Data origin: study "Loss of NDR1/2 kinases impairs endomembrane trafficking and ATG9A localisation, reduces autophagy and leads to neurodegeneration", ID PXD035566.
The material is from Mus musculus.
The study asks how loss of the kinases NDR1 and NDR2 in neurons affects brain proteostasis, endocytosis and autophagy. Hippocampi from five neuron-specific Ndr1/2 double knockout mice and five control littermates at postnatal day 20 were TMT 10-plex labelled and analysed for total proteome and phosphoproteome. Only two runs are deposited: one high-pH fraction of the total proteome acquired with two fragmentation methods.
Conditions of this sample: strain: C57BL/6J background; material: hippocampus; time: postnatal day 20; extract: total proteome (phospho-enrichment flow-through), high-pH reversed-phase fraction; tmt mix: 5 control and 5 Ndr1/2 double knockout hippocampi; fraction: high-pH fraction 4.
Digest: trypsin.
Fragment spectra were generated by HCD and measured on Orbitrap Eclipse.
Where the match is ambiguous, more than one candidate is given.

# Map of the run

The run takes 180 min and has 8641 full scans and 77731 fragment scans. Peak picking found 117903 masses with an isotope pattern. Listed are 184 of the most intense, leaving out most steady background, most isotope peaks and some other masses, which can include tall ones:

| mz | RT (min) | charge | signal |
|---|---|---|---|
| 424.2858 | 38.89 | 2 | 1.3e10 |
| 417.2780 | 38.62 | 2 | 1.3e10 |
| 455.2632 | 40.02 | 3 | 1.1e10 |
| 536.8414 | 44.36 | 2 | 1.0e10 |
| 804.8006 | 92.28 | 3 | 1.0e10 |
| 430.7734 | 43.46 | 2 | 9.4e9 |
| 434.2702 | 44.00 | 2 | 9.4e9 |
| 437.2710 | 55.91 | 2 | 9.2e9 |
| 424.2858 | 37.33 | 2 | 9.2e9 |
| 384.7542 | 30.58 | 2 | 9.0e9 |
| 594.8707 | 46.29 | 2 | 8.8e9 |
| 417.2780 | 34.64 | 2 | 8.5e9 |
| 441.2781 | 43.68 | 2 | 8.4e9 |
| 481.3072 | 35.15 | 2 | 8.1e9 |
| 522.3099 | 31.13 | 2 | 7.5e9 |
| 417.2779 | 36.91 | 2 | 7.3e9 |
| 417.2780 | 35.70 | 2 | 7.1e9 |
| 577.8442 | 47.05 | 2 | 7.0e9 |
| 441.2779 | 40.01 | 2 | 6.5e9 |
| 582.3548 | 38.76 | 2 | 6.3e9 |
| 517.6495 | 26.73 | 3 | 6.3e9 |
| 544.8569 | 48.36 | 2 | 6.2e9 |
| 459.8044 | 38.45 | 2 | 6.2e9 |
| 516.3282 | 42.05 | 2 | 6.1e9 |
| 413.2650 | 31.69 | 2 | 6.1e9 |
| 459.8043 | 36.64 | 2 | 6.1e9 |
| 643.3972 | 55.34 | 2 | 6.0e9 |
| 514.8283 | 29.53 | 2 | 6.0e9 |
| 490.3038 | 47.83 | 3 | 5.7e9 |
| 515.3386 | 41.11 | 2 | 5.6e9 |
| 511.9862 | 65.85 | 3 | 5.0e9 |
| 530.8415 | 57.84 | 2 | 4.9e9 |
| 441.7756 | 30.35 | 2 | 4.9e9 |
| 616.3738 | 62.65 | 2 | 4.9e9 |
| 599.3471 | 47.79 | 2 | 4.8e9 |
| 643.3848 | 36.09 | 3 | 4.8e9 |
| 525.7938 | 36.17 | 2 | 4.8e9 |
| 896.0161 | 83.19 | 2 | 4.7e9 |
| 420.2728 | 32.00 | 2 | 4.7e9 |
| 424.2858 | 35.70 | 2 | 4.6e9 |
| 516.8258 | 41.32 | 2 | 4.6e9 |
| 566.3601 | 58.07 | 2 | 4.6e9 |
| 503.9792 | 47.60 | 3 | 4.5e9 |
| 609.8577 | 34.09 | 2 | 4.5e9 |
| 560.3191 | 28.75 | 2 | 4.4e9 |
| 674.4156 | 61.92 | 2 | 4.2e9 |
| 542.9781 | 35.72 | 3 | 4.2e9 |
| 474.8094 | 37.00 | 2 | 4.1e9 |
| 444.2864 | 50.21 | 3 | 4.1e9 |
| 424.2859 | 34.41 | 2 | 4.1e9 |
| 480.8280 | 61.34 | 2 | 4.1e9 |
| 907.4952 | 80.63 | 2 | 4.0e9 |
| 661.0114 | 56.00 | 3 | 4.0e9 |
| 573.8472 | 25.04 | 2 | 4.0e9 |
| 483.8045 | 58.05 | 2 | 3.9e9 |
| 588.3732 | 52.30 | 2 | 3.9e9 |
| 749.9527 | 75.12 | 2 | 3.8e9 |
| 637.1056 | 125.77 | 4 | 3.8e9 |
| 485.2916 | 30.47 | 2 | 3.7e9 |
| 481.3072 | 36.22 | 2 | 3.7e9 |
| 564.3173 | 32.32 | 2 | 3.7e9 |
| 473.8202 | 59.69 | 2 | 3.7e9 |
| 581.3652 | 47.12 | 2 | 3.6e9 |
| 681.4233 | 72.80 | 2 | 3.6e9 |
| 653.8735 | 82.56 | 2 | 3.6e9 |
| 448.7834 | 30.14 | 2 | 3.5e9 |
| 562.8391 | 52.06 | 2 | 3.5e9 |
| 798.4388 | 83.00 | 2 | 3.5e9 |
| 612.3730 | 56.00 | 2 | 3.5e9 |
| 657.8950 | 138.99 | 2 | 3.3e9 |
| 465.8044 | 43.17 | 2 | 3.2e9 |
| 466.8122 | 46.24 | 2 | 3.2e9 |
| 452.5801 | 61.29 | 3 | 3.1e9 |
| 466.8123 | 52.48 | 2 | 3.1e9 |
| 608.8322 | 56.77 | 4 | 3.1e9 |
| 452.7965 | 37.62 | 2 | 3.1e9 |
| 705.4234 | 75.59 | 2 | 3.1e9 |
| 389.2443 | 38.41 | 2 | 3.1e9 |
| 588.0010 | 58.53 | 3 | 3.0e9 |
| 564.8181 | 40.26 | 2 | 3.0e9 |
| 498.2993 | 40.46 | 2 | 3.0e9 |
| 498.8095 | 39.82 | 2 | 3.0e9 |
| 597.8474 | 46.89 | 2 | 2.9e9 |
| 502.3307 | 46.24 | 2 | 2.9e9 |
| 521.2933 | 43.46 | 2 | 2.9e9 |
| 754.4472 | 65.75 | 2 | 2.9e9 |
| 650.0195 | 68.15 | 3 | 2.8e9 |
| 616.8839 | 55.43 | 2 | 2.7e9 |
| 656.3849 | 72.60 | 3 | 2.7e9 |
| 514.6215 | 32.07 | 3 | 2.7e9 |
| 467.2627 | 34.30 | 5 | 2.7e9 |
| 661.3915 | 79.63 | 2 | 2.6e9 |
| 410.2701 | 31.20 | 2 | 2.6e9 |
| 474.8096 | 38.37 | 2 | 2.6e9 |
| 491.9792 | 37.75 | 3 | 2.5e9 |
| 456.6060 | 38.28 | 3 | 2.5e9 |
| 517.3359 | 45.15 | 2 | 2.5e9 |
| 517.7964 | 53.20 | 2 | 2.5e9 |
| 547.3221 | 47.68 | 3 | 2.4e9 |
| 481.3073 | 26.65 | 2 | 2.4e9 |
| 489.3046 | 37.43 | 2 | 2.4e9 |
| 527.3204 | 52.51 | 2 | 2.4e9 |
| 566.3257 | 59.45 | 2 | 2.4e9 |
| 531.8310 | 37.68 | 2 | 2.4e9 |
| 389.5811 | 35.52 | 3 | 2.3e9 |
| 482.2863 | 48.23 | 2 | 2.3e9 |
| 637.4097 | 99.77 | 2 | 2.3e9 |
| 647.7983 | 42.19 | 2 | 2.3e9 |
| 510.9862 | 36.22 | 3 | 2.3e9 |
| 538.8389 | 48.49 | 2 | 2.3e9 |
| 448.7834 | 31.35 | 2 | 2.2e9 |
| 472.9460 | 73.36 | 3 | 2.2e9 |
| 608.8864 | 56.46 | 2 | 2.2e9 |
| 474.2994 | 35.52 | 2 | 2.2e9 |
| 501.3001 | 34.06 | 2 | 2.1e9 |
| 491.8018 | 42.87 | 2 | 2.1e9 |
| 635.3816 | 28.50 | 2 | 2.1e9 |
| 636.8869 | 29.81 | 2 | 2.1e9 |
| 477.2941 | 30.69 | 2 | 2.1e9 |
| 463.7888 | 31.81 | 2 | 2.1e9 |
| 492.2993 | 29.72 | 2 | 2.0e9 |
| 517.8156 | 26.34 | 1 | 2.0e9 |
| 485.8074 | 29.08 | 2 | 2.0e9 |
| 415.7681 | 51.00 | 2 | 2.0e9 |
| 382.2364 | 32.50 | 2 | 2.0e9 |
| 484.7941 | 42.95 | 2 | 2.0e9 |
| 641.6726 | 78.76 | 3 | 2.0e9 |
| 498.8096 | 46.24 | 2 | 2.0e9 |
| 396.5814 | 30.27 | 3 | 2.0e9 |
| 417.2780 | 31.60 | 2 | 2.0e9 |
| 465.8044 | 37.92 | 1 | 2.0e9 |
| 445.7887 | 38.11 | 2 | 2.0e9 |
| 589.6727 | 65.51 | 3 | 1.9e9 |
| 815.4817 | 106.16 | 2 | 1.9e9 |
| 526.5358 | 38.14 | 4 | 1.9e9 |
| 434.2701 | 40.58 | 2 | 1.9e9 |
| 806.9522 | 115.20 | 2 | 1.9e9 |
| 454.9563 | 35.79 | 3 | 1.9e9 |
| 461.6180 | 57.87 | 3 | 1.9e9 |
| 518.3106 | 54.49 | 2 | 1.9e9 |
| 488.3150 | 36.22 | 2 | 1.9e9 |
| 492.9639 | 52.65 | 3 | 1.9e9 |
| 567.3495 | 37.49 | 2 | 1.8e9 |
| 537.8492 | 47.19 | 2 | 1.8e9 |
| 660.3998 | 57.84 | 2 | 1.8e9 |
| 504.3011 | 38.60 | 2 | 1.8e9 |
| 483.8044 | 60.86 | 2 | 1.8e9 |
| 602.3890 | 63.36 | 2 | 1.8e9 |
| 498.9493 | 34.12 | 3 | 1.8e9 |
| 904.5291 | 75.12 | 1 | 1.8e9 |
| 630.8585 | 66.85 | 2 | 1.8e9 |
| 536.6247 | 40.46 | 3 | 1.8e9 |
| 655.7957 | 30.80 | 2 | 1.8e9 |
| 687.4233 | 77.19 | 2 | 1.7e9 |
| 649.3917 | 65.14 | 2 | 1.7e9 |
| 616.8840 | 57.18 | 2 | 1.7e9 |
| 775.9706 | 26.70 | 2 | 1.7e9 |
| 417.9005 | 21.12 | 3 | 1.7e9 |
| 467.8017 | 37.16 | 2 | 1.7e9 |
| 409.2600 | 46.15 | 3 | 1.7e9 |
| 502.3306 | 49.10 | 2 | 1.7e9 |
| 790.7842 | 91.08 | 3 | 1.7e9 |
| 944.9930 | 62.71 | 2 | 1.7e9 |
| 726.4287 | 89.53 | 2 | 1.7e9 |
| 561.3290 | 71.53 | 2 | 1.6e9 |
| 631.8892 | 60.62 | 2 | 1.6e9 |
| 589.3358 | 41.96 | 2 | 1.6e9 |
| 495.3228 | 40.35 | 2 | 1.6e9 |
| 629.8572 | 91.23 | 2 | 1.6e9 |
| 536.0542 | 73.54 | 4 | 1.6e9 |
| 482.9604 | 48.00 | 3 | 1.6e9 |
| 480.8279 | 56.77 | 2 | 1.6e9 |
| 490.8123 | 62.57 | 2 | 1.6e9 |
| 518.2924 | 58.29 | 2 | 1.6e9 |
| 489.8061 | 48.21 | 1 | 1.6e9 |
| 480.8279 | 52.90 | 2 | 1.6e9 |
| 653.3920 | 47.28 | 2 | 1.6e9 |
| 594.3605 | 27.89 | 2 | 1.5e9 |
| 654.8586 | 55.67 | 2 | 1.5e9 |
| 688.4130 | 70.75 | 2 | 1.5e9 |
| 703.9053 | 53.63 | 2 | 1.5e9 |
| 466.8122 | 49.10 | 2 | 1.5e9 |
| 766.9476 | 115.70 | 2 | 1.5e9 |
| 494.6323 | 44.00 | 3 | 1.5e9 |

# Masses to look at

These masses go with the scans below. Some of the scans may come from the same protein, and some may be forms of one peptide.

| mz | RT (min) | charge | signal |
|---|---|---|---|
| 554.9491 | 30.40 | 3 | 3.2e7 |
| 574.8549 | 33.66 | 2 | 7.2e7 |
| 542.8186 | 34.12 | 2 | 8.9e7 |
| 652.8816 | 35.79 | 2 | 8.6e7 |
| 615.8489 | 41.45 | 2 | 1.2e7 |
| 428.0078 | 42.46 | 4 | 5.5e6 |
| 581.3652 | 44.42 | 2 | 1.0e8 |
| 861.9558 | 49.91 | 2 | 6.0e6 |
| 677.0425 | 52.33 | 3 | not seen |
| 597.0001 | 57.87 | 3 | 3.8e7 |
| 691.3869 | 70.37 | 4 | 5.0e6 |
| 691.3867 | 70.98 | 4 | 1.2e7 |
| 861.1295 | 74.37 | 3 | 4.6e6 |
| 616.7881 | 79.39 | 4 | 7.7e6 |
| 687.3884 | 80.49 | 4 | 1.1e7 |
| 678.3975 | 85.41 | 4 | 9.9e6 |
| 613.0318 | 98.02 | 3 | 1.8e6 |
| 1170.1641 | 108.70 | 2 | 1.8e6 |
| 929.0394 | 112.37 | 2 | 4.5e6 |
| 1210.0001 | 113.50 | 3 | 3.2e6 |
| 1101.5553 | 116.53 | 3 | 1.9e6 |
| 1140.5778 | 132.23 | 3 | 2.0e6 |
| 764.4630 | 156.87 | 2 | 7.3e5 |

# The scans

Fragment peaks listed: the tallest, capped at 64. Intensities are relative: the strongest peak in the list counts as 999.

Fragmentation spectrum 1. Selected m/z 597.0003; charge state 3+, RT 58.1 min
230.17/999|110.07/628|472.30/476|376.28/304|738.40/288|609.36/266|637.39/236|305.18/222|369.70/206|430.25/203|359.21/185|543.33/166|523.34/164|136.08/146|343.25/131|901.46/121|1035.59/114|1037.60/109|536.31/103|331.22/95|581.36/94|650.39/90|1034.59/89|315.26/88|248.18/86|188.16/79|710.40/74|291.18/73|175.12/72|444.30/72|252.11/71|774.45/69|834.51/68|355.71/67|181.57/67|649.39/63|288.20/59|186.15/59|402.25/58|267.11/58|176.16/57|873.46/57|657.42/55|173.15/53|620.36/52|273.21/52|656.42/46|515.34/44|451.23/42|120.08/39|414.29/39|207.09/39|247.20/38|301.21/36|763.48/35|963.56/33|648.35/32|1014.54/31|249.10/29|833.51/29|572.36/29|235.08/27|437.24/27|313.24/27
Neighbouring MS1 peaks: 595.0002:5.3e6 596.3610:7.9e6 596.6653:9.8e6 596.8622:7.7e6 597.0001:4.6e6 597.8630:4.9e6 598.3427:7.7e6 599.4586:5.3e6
Candidates, best first: unknown

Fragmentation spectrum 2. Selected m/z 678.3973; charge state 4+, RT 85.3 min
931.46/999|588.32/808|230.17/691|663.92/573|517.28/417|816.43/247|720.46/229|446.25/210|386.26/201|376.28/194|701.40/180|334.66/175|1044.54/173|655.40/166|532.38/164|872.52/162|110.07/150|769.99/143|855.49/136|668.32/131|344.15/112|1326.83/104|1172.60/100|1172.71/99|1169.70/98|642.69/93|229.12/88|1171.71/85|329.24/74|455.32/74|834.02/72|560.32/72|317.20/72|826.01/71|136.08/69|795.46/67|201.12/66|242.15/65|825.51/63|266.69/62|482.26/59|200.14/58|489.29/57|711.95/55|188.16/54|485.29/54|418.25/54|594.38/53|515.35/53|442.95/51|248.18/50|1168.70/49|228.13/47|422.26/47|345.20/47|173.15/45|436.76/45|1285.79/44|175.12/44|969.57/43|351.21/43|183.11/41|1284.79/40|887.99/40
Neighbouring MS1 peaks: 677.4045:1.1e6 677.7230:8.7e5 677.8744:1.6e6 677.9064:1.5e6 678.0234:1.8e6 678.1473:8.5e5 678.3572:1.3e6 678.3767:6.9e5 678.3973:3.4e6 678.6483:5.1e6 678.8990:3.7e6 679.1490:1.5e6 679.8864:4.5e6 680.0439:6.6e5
Candidates, best first:
1. (tmt)-SEAALDDLQVLPK(tmt)PQDRK(tmt) [99%]
From: Capping protein inhibiting regulator of actin like (Cracdl, E9Q3M9)
Peak assignments:
931.46,b7
588.32,b4
230.17,tag ion
663.92,y7++
517.28,b3
816.43,b6
720.46,y8++
446.25,b2
376.28,y1
701.40,b5
1044.54,b8
655.40,y7-NH3++
532.38,y2
872.52,y5
769.99,y9++
855.49,y5-NH3
344.15,int LDD
1326.83,y7
1172.60,b9
229.12,int LD
455.32,int PK(tmt)
834.02,y10++
560.32,a4
317.20,b1
826.01,y10-NH3++ 13C
795.46,int PK(tmt)PQD
201.12,int LD-CO
242.15,int LQ
825.51,y10-NH3++
266.69,y2++
200.14,int QV-CO
489.29,a3
711.95,y8-NH3++
418.25,a2
515.35,y2-NH3
442.95,y7+++
228.13,int QV
436.76,y5++

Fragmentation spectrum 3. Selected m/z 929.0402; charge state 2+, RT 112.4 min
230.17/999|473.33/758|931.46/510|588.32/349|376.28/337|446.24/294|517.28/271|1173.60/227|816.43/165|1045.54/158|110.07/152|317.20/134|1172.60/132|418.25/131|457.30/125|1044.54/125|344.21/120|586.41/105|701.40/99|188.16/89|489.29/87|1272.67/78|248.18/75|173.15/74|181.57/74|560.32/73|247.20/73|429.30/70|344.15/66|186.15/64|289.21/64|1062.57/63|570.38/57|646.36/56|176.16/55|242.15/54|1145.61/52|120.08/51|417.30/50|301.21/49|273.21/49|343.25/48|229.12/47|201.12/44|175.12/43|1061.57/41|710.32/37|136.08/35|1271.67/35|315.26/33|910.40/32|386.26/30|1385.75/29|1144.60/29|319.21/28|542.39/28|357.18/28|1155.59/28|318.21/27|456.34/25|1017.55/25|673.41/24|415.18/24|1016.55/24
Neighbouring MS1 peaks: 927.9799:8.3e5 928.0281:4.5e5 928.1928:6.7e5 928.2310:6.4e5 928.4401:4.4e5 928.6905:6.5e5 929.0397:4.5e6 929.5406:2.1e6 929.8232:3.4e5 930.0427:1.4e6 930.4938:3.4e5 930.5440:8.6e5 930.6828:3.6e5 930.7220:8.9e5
Compared with scan 2, the neutral mass is about 853.49 Da lighter. Recurring here: scan 2's b3, b4, b5, b6, b7, b8, b9 and y1. Moved by the same mass: that scan's y7 to 473.33 (y2 here).
Candidates, best first:
1. (tmt)-SEAALDDLQVLPK(tmt) [99%]
From: Capping protein inhibiting regulator of actin like (Cracdl, E9Q3M9)
Peak assignments:
230.17,tag ion
473.33,y2
931.46,b7
588.32,b4
376.28,y1
446.24,b2
517.28,b3
816.43,b6
1045.54,b8 13C
317.20,b1
1172.60,b9
418.25,a2
1044.54,b8
586.41,y3
701.40,b5
489.29,a3
560.32,a4
344.15,int LDD
289.21,a1
242.15,int LQ
229.12,int LD
201.12,int LD-CO
1271.67,b10
1144.60,a9
357.18,int DLQ
1017.55,a8 13C
673.41,a5
415.18,int ALDD
1016.55,a8

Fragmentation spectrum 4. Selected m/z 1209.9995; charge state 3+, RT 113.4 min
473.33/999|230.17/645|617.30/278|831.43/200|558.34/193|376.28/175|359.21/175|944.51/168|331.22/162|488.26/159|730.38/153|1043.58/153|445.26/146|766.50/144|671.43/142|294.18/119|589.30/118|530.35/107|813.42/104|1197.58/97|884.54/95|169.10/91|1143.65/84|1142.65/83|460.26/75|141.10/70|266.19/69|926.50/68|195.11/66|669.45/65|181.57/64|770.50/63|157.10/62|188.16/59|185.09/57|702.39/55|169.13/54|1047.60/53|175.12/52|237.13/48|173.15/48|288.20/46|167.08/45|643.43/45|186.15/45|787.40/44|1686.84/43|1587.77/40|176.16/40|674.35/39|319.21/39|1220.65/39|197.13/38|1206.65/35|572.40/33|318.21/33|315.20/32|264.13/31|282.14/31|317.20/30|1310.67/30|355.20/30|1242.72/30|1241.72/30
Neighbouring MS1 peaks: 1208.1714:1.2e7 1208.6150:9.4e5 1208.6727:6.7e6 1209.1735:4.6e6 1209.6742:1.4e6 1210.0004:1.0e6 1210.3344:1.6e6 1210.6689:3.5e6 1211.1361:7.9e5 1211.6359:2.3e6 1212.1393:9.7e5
Candidates, best first:
1. (tmt)-EEELTLVVVPRPEGVGTESSTAPAPSPPVPK(tmt) [90%]
From: Capping protein inhibiting regulator of actin like (Cracdl, E9Q3M9)
Peak assignments:
473.33,y2
230.17,tag ion
617.30,b3
831.43,b5
376.28,y1
359.21,b1
944.51,b6
331.22,a1
488.26,b2
730.38,b4
1043.58,b7
766.50,y5
294.18,int PPV
589.30,a3
813.42,b5-H2O
169.10,int AP
1143.65,b8 13C
1142.65,b8
460.26,a2
141.10,int AP-CO
926.50,b6-H2O
195.11,int PP
669.45,y4
157.10,int GV
185.09,int PS
702.39,a4
169.13,int VP-CO
167.08,int PS-H2O
197.13,int VP
572.40,y3
264.13,int PSP-H2O
282.14,int PSP
1242.72,b9 13C
1241.72,b9

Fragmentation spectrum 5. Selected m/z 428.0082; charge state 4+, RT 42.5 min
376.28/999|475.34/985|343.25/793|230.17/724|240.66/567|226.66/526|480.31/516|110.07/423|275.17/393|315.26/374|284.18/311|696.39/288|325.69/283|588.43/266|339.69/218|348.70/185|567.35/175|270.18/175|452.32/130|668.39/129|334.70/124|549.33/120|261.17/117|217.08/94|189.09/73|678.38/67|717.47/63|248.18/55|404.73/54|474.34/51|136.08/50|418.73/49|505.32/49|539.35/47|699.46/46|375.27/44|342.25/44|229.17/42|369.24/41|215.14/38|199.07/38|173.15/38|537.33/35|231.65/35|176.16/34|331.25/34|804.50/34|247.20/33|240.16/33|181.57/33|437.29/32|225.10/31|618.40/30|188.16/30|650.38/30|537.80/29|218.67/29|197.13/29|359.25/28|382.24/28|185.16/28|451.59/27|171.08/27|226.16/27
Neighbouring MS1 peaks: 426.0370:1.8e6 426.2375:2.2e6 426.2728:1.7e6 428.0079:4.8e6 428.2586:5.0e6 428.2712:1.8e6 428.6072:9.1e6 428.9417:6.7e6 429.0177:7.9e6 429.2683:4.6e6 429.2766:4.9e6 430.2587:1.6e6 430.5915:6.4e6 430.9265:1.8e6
Candidates, best first:
1. (tmt)-RYSAEVRLEK(tmt) [99%]
From: Capping protein inhibiting regulator of actin like (Cracdl, E9Q3M9)
Peak assignments:
376.28,y1
230.17,tag ion
275.17,b2++
549.33,b2
136.08,immonium Y
418.73,b5++
505.32,y2
537.33,y7++
437.29,y5++
618.40,y3
537.80,b7-NH3++
359.25,y1-NH3

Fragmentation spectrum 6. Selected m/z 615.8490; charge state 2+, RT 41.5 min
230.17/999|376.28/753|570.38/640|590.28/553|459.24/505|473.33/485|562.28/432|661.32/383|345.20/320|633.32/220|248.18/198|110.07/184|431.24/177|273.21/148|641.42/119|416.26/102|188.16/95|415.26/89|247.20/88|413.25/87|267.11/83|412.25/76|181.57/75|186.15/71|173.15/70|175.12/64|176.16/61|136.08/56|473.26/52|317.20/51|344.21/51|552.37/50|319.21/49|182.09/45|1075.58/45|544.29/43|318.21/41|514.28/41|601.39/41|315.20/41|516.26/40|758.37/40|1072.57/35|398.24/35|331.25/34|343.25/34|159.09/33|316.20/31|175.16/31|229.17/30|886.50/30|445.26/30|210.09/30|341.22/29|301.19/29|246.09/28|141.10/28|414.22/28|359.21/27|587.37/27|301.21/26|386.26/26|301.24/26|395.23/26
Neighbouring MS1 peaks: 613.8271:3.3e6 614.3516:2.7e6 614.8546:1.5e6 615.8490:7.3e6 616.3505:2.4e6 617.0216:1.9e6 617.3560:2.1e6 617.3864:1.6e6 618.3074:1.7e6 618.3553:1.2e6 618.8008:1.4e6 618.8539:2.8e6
Candidates, best first:
1. (tmt)-DNMAPPK(tmt) [99%]
From: Capping protein inhibiting regulator of actin like (Cracdl, E9Q3M9)
Peak assignments:
230.17,tag ion
376.28,y1
570.38,y3
590.28,b3
459.24,b2
473.33,y2
562.28,a3
661.32,b4
345.20,b1
633.32,a4
431.24,a2
641.42,y4
317.20,a1
552.37,y3-H2O
758.37,b5
886.50,y6
246.09,int NM

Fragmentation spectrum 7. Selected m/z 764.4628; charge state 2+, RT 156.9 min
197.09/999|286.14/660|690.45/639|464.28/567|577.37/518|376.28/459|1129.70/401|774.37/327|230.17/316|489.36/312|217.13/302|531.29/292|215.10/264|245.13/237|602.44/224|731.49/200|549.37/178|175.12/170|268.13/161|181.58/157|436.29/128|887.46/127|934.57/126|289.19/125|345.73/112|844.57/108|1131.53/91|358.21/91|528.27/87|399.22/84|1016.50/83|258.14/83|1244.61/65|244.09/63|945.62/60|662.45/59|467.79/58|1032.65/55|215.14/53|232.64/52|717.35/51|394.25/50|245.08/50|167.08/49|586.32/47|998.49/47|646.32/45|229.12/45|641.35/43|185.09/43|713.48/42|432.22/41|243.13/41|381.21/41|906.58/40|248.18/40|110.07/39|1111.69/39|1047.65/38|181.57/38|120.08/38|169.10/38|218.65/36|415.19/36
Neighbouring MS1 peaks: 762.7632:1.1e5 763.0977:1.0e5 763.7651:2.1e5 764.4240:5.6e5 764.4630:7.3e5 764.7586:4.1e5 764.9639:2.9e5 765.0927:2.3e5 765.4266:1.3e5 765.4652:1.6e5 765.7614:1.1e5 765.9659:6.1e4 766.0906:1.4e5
Candidates, best first:
1. (ac)-TAALPSTLELLK(tmt) [99%]
From: Ufm1-specific protease 1 (Ufsp1, Q9CZP0)
Peak assignments:
197.09,b2-H2O
286.14,b3
376.28,y1
1129.70,y8
230.17,tag ion
489.36,y2
215.10,b2
602.44,y3
731.49,y4
268.13,b3-H2O
844.57,y5
528.27,int PSTLE
399.22,b4
258.14,a3
945.62,y6
1032.65,y7
215.14,int TL
167.08,int PS-H2O
641.35,int PSTLEL
185.09,int PS
713.48,y4-H2O
243.13,int LE
381.21,b4-H2O
1111.69,y8-H2O

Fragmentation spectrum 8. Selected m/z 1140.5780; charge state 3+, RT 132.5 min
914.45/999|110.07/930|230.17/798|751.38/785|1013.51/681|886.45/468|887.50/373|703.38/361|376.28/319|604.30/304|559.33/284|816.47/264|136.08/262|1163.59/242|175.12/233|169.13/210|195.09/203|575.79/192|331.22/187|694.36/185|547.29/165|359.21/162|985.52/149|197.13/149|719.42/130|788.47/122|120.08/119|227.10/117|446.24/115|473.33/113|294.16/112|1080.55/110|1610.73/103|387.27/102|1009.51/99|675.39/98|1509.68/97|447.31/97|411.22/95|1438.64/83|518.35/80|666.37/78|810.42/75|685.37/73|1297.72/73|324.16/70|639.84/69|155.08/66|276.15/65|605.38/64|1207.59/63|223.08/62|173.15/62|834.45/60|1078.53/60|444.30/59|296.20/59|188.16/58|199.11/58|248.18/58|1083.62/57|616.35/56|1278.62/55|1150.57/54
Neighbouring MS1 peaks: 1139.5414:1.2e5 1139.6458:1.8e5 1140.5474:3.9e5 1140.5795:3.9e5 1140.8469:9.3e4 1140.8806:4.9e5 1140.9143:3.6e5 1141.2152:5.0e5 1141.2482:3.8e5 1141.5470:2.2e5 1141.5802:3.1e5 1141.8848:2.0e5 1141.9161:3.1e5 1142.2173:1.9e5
Candidates, best first:
1. (tmt)-TLDGSLAPVVDFSHPPEFSSC(cam)LDNSAAK(tmt) [99%]
From: Capping protein inhibiting regulator of actin like (Cracdl, E9Q3M9)
Peak assignments:
110.07,immonium H
230.17,tag ion
887.50,b7
703.38,b5
376.28,y1
559.33,b3
816.47,b6
331.22,b1
719.42,y5
788.47,a6
120.08,immonium F
675.39,a5
447.31,y2
411.22,int PVVD
518.35,y3
685.37,b5-H2O
1297.72,b11
324.16,int PPE
605.38,y4
834.45,y6
444.30,b2
296.20,int PVV
1083.62,b9
616.35,b4
Probably mixed in: (tmt)-ESTFGYVHGVSGPVVTAC(cam)DM(ox)AGAAMYELVR/3 at m/z 1140.55, with y1 175.12, y3 387.27, b2 446.24, b3 547.29, b4 694.36, b5 751.38, y6 810.42, b6 914.45, y9 1009.51, b7 1013.51, y10 1080.55, b8 1150.57, b9 1207.59

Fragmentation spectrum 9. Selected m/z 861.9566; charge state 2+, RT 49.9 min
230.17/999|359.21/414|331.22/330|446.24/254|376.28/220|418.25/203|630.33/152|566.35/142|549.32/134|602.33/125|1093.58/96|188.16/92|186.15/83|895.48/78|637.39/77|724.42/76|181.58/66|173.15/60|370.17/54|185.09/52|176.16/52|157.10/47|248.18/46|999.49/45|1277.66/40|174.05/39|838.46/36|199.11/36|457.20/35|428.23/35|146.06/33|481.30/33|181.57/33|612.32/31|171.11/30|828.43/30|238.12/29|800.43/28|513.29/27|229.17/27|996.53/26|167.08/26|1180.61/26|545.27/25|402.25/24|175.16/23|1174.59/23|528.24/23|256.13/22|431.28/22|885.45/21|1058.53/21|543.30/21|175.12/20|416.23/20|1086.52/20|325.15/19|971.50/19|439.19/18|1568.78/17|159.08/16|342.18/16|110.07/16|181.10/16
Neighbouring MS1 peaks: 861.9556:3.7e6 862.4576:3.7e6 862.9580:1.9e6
Candidates, best first:
1. (tmt)-ESPSPTGNSAW(kyn)K(tmt) [90%]
From: Capping protein inhibiting regulator of actin like (Cracdl, E9Q3M9)
Peak assignments:
230.17,tag ion
359.21,b1
331.22,a1
446.24,b2
376.28,y1
418.25,a2
630.33,b4
566.35,y2
549.32,y2-NH3
602.33,a4
1093.58,y8
895.48,y6
637.39,y3
724.42,y4
370.17,int PTGN
185.09,int SP
157.10,int SP-CO
999.49,b8
1277.66,y10
838.46,y5
199.11,int PT
457.20,int PTGNS
428.23,b2-H2O
612.32,b4-H2O
171.11,int PT-CO
828.43,b6
238.12,int PTG-H2O
800.43,a6
996.53,y7
167.08,int SP-H2O
1180.61,y9
528.24,int PTGNSA
256.13,int PTG
885.45,b7
1058.53,a9
543.30,b3
1086.52,b9
971.50,a8
159.08,int TG
181.10,int PT-H2O

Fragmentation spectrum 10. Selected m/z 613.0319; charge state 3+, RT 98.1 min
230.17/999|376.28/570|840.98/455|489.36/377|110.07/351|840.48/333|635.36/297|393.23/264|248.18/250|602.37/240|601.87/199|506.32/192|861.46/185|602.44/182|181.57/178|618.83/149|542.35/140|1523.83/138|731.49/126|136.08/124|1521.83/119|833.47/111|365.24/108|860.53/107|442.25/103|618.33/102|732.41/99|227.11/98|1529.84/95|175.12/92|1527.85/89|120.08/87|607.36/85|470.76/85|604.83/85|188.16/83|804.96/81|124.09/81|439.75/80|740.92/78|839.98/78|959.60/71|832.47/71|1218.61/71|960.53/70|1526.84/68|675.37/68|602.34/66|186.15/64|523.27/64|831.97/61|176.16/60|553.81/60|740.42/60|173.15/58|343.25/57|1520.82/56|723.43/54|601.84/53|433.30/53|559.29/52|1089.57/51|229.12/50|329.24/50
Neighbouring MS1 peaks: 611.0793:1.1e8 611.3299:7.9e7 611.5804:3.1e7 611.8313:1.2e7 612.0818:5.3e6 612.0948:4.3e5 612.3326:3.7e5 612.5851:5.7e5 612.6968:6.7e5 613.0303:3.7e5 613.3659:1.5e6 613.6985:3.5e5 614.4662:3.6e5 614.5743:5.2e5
Candidates, best first:
1. (tmt)-YLESRVEEIIK(tmt) [99%]
From: Protein phosphatase 1A (Ppm1a, P49443)
Peak assignments:
230.17,tag ion
376.28,y1
489.36,y2
635.36,b3
393.23,b1
602.37,y8++ 13C
601.87,y8++
506.32,b2
861.46,b5-NH3
602.44,y3
618.83,b8++ 13C
731.49,y4
136.08,immonium Y
365.24,a1
860.53,y5
618.33,b8++
439.75,b5++
959.60,y6
1218.61,b8-NH3
960.53,b6-NH3
553.81,b7++
1089.57,b7-NH3

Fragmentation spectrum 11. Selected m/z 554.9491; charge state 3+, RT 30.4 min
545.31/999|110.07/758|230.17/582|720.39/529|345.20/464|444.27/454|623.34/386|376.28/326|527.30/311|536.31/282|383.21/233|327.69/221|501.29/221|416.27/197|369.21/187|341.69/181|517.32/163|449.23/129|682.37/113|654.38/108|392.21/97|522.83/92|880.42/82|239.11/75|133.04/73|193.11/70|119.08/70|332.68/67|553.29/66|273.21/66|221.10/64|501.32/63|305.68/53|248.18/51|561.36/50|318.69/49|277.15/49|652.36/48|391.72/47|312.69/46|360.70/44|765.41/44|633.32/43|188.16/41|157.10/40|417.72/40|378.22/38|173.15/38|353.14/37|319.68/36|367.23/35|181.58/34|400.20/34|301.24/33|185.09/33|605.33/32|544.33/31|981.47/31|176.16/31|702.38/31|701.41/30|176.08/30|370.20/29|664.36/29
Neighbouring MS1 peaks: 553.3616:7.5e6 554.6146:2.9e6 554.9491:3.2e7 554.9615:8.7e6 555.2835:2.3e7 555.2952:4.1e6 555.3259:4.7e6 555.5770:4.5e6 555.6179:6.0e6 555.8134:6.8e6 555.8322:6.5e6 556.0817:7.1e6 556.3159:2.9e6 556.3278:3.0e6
Candidates, best first:
1. (tmt)-DVTHTC(cam)PSC(cam)K(tmt) [99%]
From: Cell death-inducing p53-target protein 1 (Cdip1, Q9DB75)
Peak assignments:
545.31,b3
110.07,immonium H
230.17,tag ion
720.39,y4
345.20,b1
444.27,b2
623.34,y3
376.28,y1
527.30,b3-H2O
536.31,y2
383.21,b5-H2O++
416.27,a2
341.69,b4++
517.32,a3
682.37,b4
654.38,a4
392.21,b5++
880.42,y5
239.11,int TH
133.04,immonium C(cam)
332.68,b4-H2O++
221.10,int TH-H2O
360.70,y4++
765.41,b5-H2O
157.10,int PS-CO
185.09,int PS
605.33,y3-H2O
981.47,y6
702.38,y4-H2O
664.36,b4-H2O

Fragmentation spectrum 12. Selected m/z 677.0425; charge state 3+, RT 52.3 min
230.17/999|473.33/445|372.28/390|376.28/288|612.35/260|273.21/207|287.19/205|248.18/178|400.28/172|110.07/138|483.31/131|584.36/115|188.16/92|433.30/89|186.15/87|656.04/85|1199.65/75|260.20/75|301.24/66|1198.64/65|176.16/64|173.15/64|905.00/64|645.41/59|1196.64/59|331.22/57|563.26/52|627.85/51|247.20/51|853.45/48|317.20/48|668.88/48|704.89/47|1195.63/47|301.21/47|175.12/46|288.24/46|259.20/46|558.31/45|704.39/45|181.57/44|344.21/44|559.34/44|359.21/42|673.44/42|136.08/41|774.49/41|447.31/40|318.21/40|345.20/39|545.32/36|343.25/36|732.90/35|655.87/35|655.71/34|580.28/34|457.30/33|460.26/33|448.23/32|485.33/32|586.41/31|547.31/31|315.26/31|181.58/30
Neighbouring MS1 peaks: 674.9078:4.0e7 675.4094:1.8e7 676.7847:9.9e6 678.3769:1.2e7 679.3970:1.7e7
Candidates, best first:
1. (tmt)-GIM(ox)EPPNRDTSLPK(tmt) [95%]
From: Capping protein inhibiting regulator of actin like (Cracdl, E9Q3M9)
Peak assignments:
230.17,tag ion
473.33,y2
372.28,a2
376.28,y1
612.35,b4-CH4SO
287.19,b1
400.28,b2
483.31,b3-CH4SO
668.88,y10-NH3++
259.20,a1
673.44,y4
774.49,y5
732.90,y11-H2O++
655.71,parent-CH4SO+++
580.28,int PPNRD
586.41,y3
547.31,b3

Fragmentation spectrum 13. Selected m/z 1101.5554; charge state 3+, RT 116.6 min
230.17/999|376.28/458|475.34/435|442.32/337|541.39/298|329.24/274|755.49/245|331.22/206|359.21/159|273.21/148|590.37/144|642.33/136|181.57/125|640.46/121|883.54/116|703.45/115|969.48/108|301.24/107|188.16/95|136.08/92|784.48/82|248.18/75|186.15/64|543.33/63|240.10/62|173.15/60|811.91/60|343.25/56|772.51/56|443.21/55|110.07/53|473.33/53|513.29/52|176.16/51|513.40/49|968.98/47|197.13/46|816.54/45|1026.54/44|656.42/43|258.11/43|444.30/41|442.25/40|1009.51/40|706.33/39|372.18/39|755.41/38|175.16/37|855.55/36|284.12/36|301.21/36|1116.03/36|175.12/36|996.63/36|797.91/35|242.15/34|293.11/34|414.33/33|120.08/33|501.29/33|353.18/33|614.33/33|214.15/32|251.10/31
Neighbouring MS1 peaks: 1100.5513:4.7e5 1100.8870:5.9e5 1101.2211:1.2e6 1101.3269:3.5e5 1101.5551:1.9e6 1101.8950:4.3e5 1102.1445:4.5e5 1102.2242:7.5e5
Candidates, best first: no confident match

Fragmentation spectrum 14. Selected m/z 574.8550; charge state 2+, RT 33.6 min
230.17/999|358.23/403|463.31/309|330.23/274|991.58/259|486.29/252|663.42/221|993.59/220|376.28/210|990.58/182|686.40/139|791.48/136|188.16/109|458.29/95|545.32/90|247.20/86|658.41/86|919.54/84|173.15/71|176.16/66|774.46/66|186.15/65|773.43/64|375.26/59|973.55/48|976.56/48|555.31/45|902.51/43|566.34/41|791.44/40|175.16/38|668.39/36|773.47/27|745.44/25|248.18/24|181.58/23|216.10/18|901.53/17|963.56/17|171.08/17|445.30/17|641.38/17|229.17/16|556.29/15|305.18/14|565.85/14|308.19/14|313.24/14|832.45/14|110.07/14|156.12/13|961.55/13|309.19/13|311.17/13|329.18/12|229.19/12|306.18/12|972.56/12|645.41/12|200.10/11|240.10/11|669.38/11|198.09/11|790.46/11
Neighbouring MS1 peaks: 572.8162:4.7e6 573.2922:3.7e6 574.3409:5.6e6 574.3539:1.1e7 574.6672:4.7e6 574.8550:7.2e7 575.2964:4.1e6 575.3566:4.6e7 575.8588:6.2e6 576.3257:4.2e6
Candidates, best first: none found

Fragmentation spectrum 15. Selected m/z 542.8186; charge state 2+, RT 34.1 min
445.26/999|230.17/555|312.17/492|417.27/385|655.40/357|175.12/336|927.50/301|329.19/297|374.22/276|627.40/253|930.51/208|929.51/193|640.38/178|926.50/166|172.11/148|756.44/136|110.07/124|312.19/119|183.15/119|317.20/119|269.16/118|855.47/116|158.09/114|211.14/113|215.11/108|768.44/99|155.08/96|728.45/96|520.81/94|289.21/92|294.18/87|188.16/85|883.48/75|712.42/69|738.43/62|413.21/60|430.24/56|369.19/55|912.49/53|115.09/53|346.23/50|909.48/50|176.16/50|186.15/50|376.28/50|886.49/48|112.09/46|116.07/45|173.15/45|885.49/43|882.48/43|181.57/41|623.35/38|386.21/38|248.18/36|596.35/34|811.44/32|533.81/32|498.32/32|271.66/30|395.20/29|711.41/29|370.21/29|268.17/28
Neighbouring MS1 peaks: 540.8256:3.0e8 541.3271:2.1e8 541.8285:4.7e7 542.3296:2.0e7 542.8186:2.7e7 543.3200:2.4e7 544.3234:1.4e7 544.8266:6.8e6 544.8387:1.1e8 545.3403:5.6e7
Candidates, best first:
1. (tmt)-SGAPLTPGR [99%]
From: Cell death-inducing p53-target protein 1 (Cdip1, Q9DB75)
Peak assignments:
445.26,b3
230.17,tag ion
312.17,y3-NH3
417.27,a3
655.40,b5
175.12,y1
329.19,y3
374.22,b2
627.40,a5
640.38,y6
756.44,b6
312.19,int PLT
183.15,int PL-CO
317.20,b1
158.09,y1-NH3
211.14,int PL
215.11,y2-NH3
768.44,y8
155.08,int PG
728.45,a6
289.21,a1
294.18,int PLT-H2O
738.43,b6-H2O
413.21,y4-NH3
430.24,y4
346.23,a2
112.09,immonium R-NH3
623.35,y6-NH3
533.81,parent-H2O++
711.41,y7

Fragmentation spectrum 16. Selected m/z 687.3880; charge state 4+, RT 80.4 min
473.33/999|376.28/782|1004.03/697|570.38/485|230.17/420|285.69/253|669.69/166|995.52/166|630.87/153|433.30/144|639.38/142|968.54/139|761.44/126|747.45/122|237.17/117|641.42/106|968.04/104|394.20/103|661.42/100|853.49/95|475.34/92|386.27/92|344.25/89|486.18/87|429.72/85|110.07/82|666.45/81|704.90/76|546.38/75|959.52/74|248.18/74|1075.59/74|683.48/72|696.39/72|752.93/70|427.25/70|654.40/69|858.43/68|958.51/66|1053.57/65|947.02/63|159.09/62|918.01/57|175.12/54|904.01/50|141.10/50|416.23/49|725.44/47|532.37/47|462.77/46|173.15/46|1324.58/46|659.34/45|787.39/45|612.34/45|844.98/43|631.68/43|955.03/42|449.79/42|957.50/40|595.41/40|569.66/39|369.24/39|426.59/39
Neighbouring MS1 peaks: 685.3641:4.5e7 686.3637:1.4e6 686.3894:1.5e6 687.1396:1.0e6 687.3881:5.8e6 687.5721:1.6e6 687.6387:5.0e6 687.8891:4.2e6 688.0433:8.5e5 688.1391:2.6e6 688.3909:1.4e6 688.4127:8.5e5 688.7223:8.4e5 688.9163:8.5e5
Candidates, best first:
1. (tmt)-RIIAPPERDMLPSEGDVAPPK(tmt) [99%]
From: Capping protein inhibiting regulator of actin like (Cracdl, E9Q3M9)
Peak assignments:
473.33,y2
376.28,y1
1004.03,b16++
570.38,y3
230.17,tag ion
285.69,y3++
669.69,b16+++
995.52,b16-NH3++
630.87,b9-NH3++
639.38,b9++
761.44,b11++
237.17,y2++
641.42,y4
386.27,b1
486.18,int PSEGD
666.45,b4-NH3
704.90,b10++
683.48,b4
696.39,b10-NH3++
752.93,b11-NH3++
1053.57,b17++
918.01,b14++
612.34,b14+++
844.98,b13-NH3++
595.41,b3-NH3
426.59,b9+++

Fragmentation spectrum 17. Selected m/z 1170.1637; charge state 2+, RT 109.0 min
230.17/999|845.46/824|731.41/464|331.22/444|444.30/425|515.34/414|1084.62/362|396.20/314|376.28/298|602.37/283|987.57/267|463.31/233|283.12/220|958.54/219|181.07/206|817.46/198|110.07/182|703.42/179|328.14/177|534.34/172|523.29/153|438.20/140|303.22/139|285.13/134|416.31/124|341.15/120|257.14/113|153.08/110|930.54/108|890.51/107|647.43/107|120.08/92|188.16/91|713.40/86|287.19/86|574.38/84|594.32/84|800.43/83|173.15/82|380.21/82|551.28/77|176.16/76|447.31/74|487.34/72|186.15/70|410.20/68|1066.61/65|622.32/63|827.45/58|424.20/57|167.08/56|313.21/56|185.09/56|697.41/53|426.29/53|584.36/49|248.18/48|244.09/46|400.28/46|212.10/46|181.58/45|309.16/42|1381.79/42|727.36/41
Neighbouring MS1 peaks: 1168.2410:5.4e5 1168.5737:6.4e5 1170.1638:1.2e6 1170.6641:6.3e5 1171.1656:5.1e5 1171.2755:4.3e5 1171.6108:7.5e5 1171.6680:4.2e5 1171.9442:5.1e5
Candidates, best first:
1. (tmt)-TLASENIPSLPPGGELASK(tmt) [99%]
From: Protein phosphatase 1A (Ppm1a, P49443)
Peak assignments:
230.17,tag ion
845.46,b6
731.41,b5
331.22,b1
444.30,b2
515.34,b3
1084.62,y9
376.28,y1
602.37,b4
987.57,y8
463.31,y2
958.54,b7
817.46,a6
703.42,a5
534.34,y3
438.20,int PPGGE
303.22,a1
416.31,a2
341.15,int PGGE
930.54,a7
890.51,y7
647.43,y4
713.40,b5-H2O
574.38,a4
551.28,int PPGGEL
487.34,a3
1066.61,y9-H2O
827.45,b6-H2O
167.08,int PS-H2O
185.09,int PS
426.29,b2-H2O
584.36,b4-H2O
244.09,int EN
212.10,int PGG
309.16,int PPGG
1381.79,y12

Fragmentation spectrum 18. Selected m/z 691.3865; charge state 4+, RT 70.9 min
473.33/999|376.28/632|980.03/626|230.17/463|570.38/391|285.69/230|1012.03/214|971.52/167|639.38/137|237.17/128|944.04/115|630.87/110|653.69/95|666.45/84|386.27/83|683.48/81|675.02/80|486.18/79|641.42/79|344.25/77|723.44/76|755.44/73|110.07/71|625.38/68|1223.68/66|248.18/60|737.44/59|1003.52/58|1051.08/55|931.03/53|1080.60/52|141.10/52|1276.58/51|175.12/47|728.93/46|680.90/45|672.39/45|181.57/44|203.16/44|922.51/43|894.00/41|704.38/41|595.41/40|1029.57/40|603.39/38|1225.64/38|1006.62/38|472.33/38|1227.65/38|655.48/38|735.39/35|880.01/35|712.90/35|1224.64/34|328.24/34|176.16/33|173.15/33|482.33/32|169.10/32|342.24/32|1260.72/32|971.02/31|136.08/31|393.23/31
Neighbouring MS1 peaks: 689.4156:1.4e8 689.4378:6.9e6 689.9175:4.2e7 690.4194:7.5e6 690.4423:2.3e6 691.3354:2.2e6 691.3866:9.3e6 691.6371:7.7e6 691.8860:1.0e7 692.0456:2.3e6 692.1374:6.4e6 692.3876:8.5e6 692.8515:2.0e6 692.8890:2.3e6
Compared with scan 16, the neutral mass is about 15.99 Da heavier. The peaks in common include that scan's b4, b9++, y1, y2, y2++, y3, y3++ and y4. Moved by the same mass, divided by the ion's charge: scan 16's b10++ to 712.90, b16++ to 1012.03, b16+++ to 675.02.
Candidates, best first:
1. (tmt)-RIIAPPERDM(ox)LPSEGDVAPPK(tmt) [99%]
From: Capping protein inhibiting regulator of actin like (Cracdl, E9Q3M9)
Peak assignments:
473.33,y2
376.28,y1
230.17,tag ion
570.38,y3
285.69,y3++
1012.03,b16++
639.38,b9++
237.17,y2++
630.87,b9-NH3++
666.45,b4-NH3
386.27,b1
683.48,b4
675.02,b16+++
486.18,int PSEGD
641.42,y4
1003.52,b16-NH3++
141.10,int AP-CO
704.38,b10-NH3++
595.41,b3-NH3
1006.62,b7
655.48,a4
712.90,b10++
482.33,b2-NH3
169.10,int AP
342.24,b4++
1260.72,b9-NH3

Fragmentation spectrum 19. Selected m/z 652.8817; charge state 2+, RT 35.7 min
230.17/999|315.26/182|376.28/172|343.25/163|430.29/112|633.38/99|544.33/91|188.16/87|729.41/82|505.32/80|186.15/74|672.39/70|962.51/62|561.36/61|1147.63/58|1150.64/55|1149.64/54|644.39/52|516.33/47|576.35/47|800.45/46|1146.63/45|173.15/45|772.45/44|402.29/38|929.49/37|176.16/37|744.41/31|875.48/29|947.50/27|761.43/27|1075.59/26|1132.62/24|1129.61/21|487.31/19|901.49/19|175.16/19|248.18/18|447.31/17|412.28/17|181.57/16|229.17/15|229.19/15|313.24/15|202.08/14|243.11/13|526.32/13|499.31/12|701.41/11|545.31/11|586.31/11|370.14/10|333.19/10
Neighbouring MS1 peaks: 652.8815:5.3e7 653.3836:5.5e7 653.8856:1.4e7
Candidates, best first:
1. (tmt)-LSNQGAEK(tmt) [99%]
From: Capping protein inhibiting regulator of actin like (Cracdl, E9Q3M9)
Peak assignments:
230.17,tag ion
315.26,a1
376.28,y1
343.25,b1
430.29,b2
633.38,y4
544.33,b3
729.41,b5
505.32,y2
672.39,b4
962.51,y7
644.39,a4
516.33,a3
576.35,y3
800.45,b6
772.45,a6
402.29,a2
929.49,b7
744.41,y5-NH3
875.48,y6
761.43,y5
487.31,y2-H2O
901.49,a7
412.28,b2-H2O
202.08,int SN
243.11,int NQ
526.32,b3-H2O
701.41,a5

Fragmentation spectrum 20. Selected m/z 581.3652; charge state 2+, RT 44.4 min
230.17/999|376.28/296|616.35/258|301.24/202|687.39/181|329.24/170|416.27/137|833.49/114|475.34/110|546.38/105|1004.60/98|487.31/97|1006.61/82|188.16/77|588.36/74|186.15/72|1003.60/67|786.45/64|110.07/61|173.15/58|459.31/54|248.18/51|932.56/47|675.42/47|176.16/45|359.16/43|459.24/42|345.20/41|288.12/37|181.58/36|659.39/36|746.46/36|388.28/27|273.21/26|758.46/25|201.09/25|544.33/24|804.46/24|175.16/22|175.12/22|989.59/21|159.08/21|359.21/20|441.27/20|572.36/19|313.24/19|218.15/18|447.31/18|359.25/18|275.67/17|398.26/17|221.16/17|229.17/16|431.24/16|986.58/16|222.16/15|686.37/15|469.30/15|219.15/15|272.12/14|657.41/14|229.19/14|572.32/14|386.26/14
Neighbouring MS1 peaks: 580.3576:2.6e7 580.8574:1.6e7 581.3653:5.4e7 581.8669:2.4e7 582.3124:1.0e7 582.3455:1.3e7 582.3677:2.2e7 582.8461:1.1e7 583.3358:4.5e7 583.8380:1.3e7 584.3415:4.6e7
Candidates, best first:
1. (tmt)-VSAEAVK(tmt) [99%]
From: Protein phosphatase 1A (Ppm1a, P49443)
Peak assignments:
230.17,tag ion
376.28,y1
616.35,b4
301.24,a1
687.39,b5
329.24,b1
416.27,b2
833.49,y6
475.34,y2
546.38,y3
487.31,b3
588.36,a4
786.45,b6
459.31,a3
675.42,y4
359.16,int SAEA
288.12,int SAE
659.39,a5
746.46,y5
388.28,a2
758.46,a6
201.09,int AE
159.08,int SA
572.36,parent-H2O++
359.25,y1-NH3
398.26,b2-H2O
469.30,b3-H2O
272.12,int AEA
657.41,y4-H2O

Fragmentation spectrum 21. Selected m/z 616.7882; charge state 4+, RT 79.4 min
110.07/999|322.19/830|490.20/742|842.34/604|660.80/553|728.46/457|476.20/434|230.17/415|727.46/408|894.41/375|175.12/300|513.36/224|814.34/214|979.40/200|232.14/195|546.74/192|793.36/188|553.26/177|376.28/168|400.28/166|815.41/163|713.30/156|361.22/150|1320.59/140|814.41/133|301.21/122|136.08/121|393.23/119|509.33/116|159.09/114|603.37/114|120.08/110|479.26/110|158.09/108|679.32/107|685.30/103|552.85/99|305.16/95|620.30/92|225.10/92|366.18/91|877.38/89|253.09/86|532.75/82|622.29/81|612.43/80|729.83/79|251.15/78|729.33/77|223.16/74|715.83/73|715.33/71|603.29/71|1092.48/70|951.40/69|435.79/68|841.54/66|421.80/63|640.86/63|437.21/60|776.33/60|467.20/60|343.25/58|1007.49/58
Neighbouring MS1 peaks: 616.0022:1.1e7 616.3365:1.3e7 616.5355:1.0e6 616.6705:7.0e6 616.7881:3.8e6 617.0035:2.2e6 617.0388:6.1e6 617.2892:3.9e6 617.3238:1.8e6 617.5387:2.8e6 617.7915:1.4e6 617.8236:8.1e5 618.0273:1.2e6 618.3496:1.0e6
Candidates, best first:
1. (tmt)-YC(cam)C(cam)EHLLDHITNNQDFR [99%]
From: Protein phosphatase 1A (Ppm1a, P49443)
Peak assignments:
110.07,immonium H
322.19,y2
490.20,b5++
842.34,b4
660.80,b8++
230.17,tag ion
894.41,y7
175.12,y1
814.34,a4
979.40,b5
546.74,b6++
793.36,y6
553.26,b2
713.30,b3
1320.59,b8
136.08,immonium Y
393.23,b1
120.08,immonium F
479.26,int HLLD
158.09,y1-NH3
679.32,y5
685.30,a3
305.16,y2-NH3
225.10,int DH-CO
366.18,int LDH
877.38,y7-NH3
253.09,int DH
729.83,b9++ 13C
251.15,int HL
729.33,b9++
223.16,int HL-CO
603.29,b7++
1092.48,b6
951.40,a5
437.21,y3
776.33,y6-NH3
1007.49,y8

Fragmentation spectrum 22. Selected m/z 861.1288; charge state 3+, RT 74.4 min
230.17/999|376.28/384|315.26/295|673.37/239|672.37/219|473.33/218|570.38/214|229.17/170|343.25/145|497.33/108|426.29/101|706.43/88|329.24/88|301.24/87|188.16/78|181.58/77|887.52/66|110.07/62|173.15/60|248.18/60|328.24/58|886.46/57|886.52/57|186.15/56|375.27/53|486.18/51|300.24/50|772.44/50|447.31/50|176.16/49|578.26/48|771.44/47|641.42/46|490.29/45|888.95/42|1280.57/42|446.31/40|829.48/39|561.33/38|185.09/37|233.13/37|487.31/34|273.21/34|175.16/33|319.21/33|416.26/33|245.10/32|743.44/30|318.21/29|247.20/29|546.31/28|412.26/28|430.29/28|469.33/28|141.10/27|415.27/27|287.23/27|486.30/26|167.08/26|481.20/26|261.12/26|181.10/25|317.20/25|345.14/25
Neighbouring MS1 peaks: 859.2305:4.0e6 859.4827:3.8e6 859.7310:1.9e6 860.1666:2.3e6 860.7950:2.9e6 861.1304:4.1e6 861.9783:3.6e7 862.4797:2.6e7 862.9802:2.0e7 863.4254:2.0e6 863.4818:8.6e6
Candidates, best first:
1. (tmt)-IM(ox)APPERDLSPSEGDVAPPK(tmt) with an M+1 precursor [75%]
From: Capping protein inhibiting regulator of actin like (Cracdl, E9Q3M9), if the peptide is right
Peak assignments:
230.17,tag ion
376.28,y1
315.26,a1
473.33,y2
570.38,y3
343.25,b1
497.33,b3-CH4SO
426.29,b2-CH4SO
486.18,int PSEGD
641.42,y4
490.29,b2
561.33,b3

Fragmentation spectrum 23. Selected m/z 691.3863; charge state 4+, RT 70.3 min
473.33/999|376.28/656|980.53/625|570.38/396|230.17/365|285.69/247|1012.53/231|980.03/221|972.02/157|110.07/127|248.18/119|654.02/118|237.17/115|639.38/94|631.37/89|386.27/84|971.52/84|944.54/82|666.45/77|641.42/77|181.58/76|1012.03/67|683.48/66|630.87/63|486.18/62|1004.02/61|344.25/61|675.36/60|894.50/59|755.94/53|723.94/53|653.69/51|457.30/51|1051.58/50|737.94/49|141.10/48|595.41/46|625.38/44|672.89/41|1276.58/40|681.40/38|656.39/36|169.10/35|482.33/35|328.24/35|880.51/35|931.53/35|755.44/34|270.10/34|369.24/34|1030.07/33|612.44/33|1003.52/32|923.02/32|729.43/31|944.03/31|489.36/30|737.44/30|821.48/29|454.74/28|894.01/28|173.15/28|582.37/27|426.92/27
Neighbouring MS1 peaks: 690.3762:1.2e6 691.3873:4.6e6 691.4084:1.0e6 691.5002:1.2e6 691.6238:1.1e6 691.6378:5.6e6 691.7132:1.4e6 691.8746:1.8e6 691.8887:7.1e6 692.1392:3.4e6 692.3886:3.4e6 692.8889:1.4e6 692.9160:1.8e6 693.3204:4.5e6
The same precursor as scan 18. The peaks in common include that scan's b9++, b16++, y1, y2, y2++, y3, y3++ and y4.
Candidates, best first:
1. (tmt)-RIIAPPERDM(ox)LPSEGDVAPPK(tmt) [90%]
From: Capping protein inhibiting regulator of actin like (Cracdl, E9Q3M9)
Peak assignments:
473.33,y2
376.28,y1
570.38,y3
230.17,tag ion
285.69,y3++
237.17,y2++
639.38,b9++
631.37,b9-NH3++ 13C
386.27,b1
666.45,b4-NH3
641.42,y4
1012.03,b16++
683.48,b4
630.87,b9-NH3++
486.18,int PSEGD
1004.02,b16-NH3++ 13C
141.10,int AP-CO
595.41,b3-NH3
169.10,int AP
482.33,b2-NH3
612.44,b3
1003.52,b16-NH3++

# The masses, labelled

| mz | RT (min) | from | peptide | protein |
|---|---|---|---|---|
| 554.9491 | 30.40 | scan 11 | (tmt)-DVTHTC(cam)PSC(cam)K(tmt) | Cdip1 |
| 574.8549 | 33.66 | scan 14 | unknown | - |
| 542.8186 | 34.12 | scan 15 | (tmt)-SGAPLTPGR | Cdip1 |
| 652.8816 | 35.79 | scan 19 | (tmt)-LSNQGAEK(tmt) | Cracdl |
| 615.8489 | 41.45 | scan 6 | (tmt)-DNMAPPK(tmt) | Cracdl |
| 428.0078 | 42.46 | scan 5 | (tmt)-RYSAEVRLEK(tmt) | Cracdl |
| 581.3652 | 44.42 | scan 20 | (tmt)-VSAEAVK(tmt) | Ppm1a |
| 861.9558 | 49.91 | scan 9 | (tmt)-ESPSPTGNSAW(kyn)K(tmt) | Cracdl |
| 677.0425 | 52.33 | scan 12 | (tmt)-GIM(ox)EPPNRDTSLPK(tmt) | Cracdl |
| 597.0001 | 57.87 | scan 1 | unknown | - |
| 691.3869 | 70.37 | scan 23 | (tmt)-RIIAPPERDM(ox)LPSEGDVAPPK(tmt) | Cracdl |
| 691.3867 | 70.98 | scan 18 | (tmt)-RIIAPPERDM(ox)LPSEGDVAPPK(tmt) | Cracdl |
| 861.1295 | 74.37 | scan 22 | (tmt)-IM(ox)APPERDLSPSEGDVAPPK(tmt) with an M+1 precursor (uncertain) | Cracdl, if the peptide is right |
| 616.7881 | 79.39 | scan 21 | (tmt)-YC(cam)C(cam)EHLLDHITNNQDFR | Ppm1a |
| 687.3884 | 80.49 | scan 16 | (tmt)-RIIAPPERDMLPSEGDVAPPK(tmt) | Cracdl |
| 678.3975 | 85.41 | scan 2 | (tmt)-SEAALDDLQVLPK(tmt)PQDRK(tmt) | Cracdl |
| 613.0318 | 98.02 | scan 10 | (tmt)-YLESRVEEIIK(tmt) | Ppm1a |
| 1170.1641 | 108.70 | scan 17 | (tmt)-TLASENIPSLPPGGELASK(tmt) | Ppm1a |
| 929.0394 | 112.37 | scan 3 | (tmt)-SEAALDDLQVLPK(tmt) | Cracdl |
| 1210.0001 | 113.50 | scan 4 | (tmt)-EEELTLVVVPRPEGVGTESSTAPAPSPPVPK(tmt) | Cracdl |
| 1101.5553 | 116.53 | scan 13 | unknown | - |
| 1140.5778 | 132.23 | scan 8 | (tmt)-TLDGSLAPVVDFSHPPEFSSC(cam)LDNSAAK(tmt) | Cracdl |
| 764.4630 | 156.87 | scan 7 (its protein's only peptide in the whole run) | (ac)-TAALPSTLELLK(tmt) | Ufsp1 (rests on one peptide) |

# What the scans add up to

- Scans 2, 3, 4, 5, 6, 8, 9, 12, 16, 18, 19 and 23: 10 peptides of Capping protein inhibiting regulator of actin like (Cracdl, E9Q3M9). These scans cover residues 44-55, 202-229, 469-496, 644-657, 687-717, 828-845, 916-925 and 1013-1020 of its 1175 residues. Scan 22 may belong here too.
- Scans 10, 17, 20 and 21: 4 peptides of Protein phosphatase 1A (Ppm1a, P49443). These scans cover residues 70-86, 297-303, 311-321 and 336-354 of its 382 residues.
- Scans 11 and 15: 2 peptides of Cell death-inducing p53-target protein 1 (Cdip1, Q9DB75). These scans cover residues 22-30 and 189-198 of its 208 residues.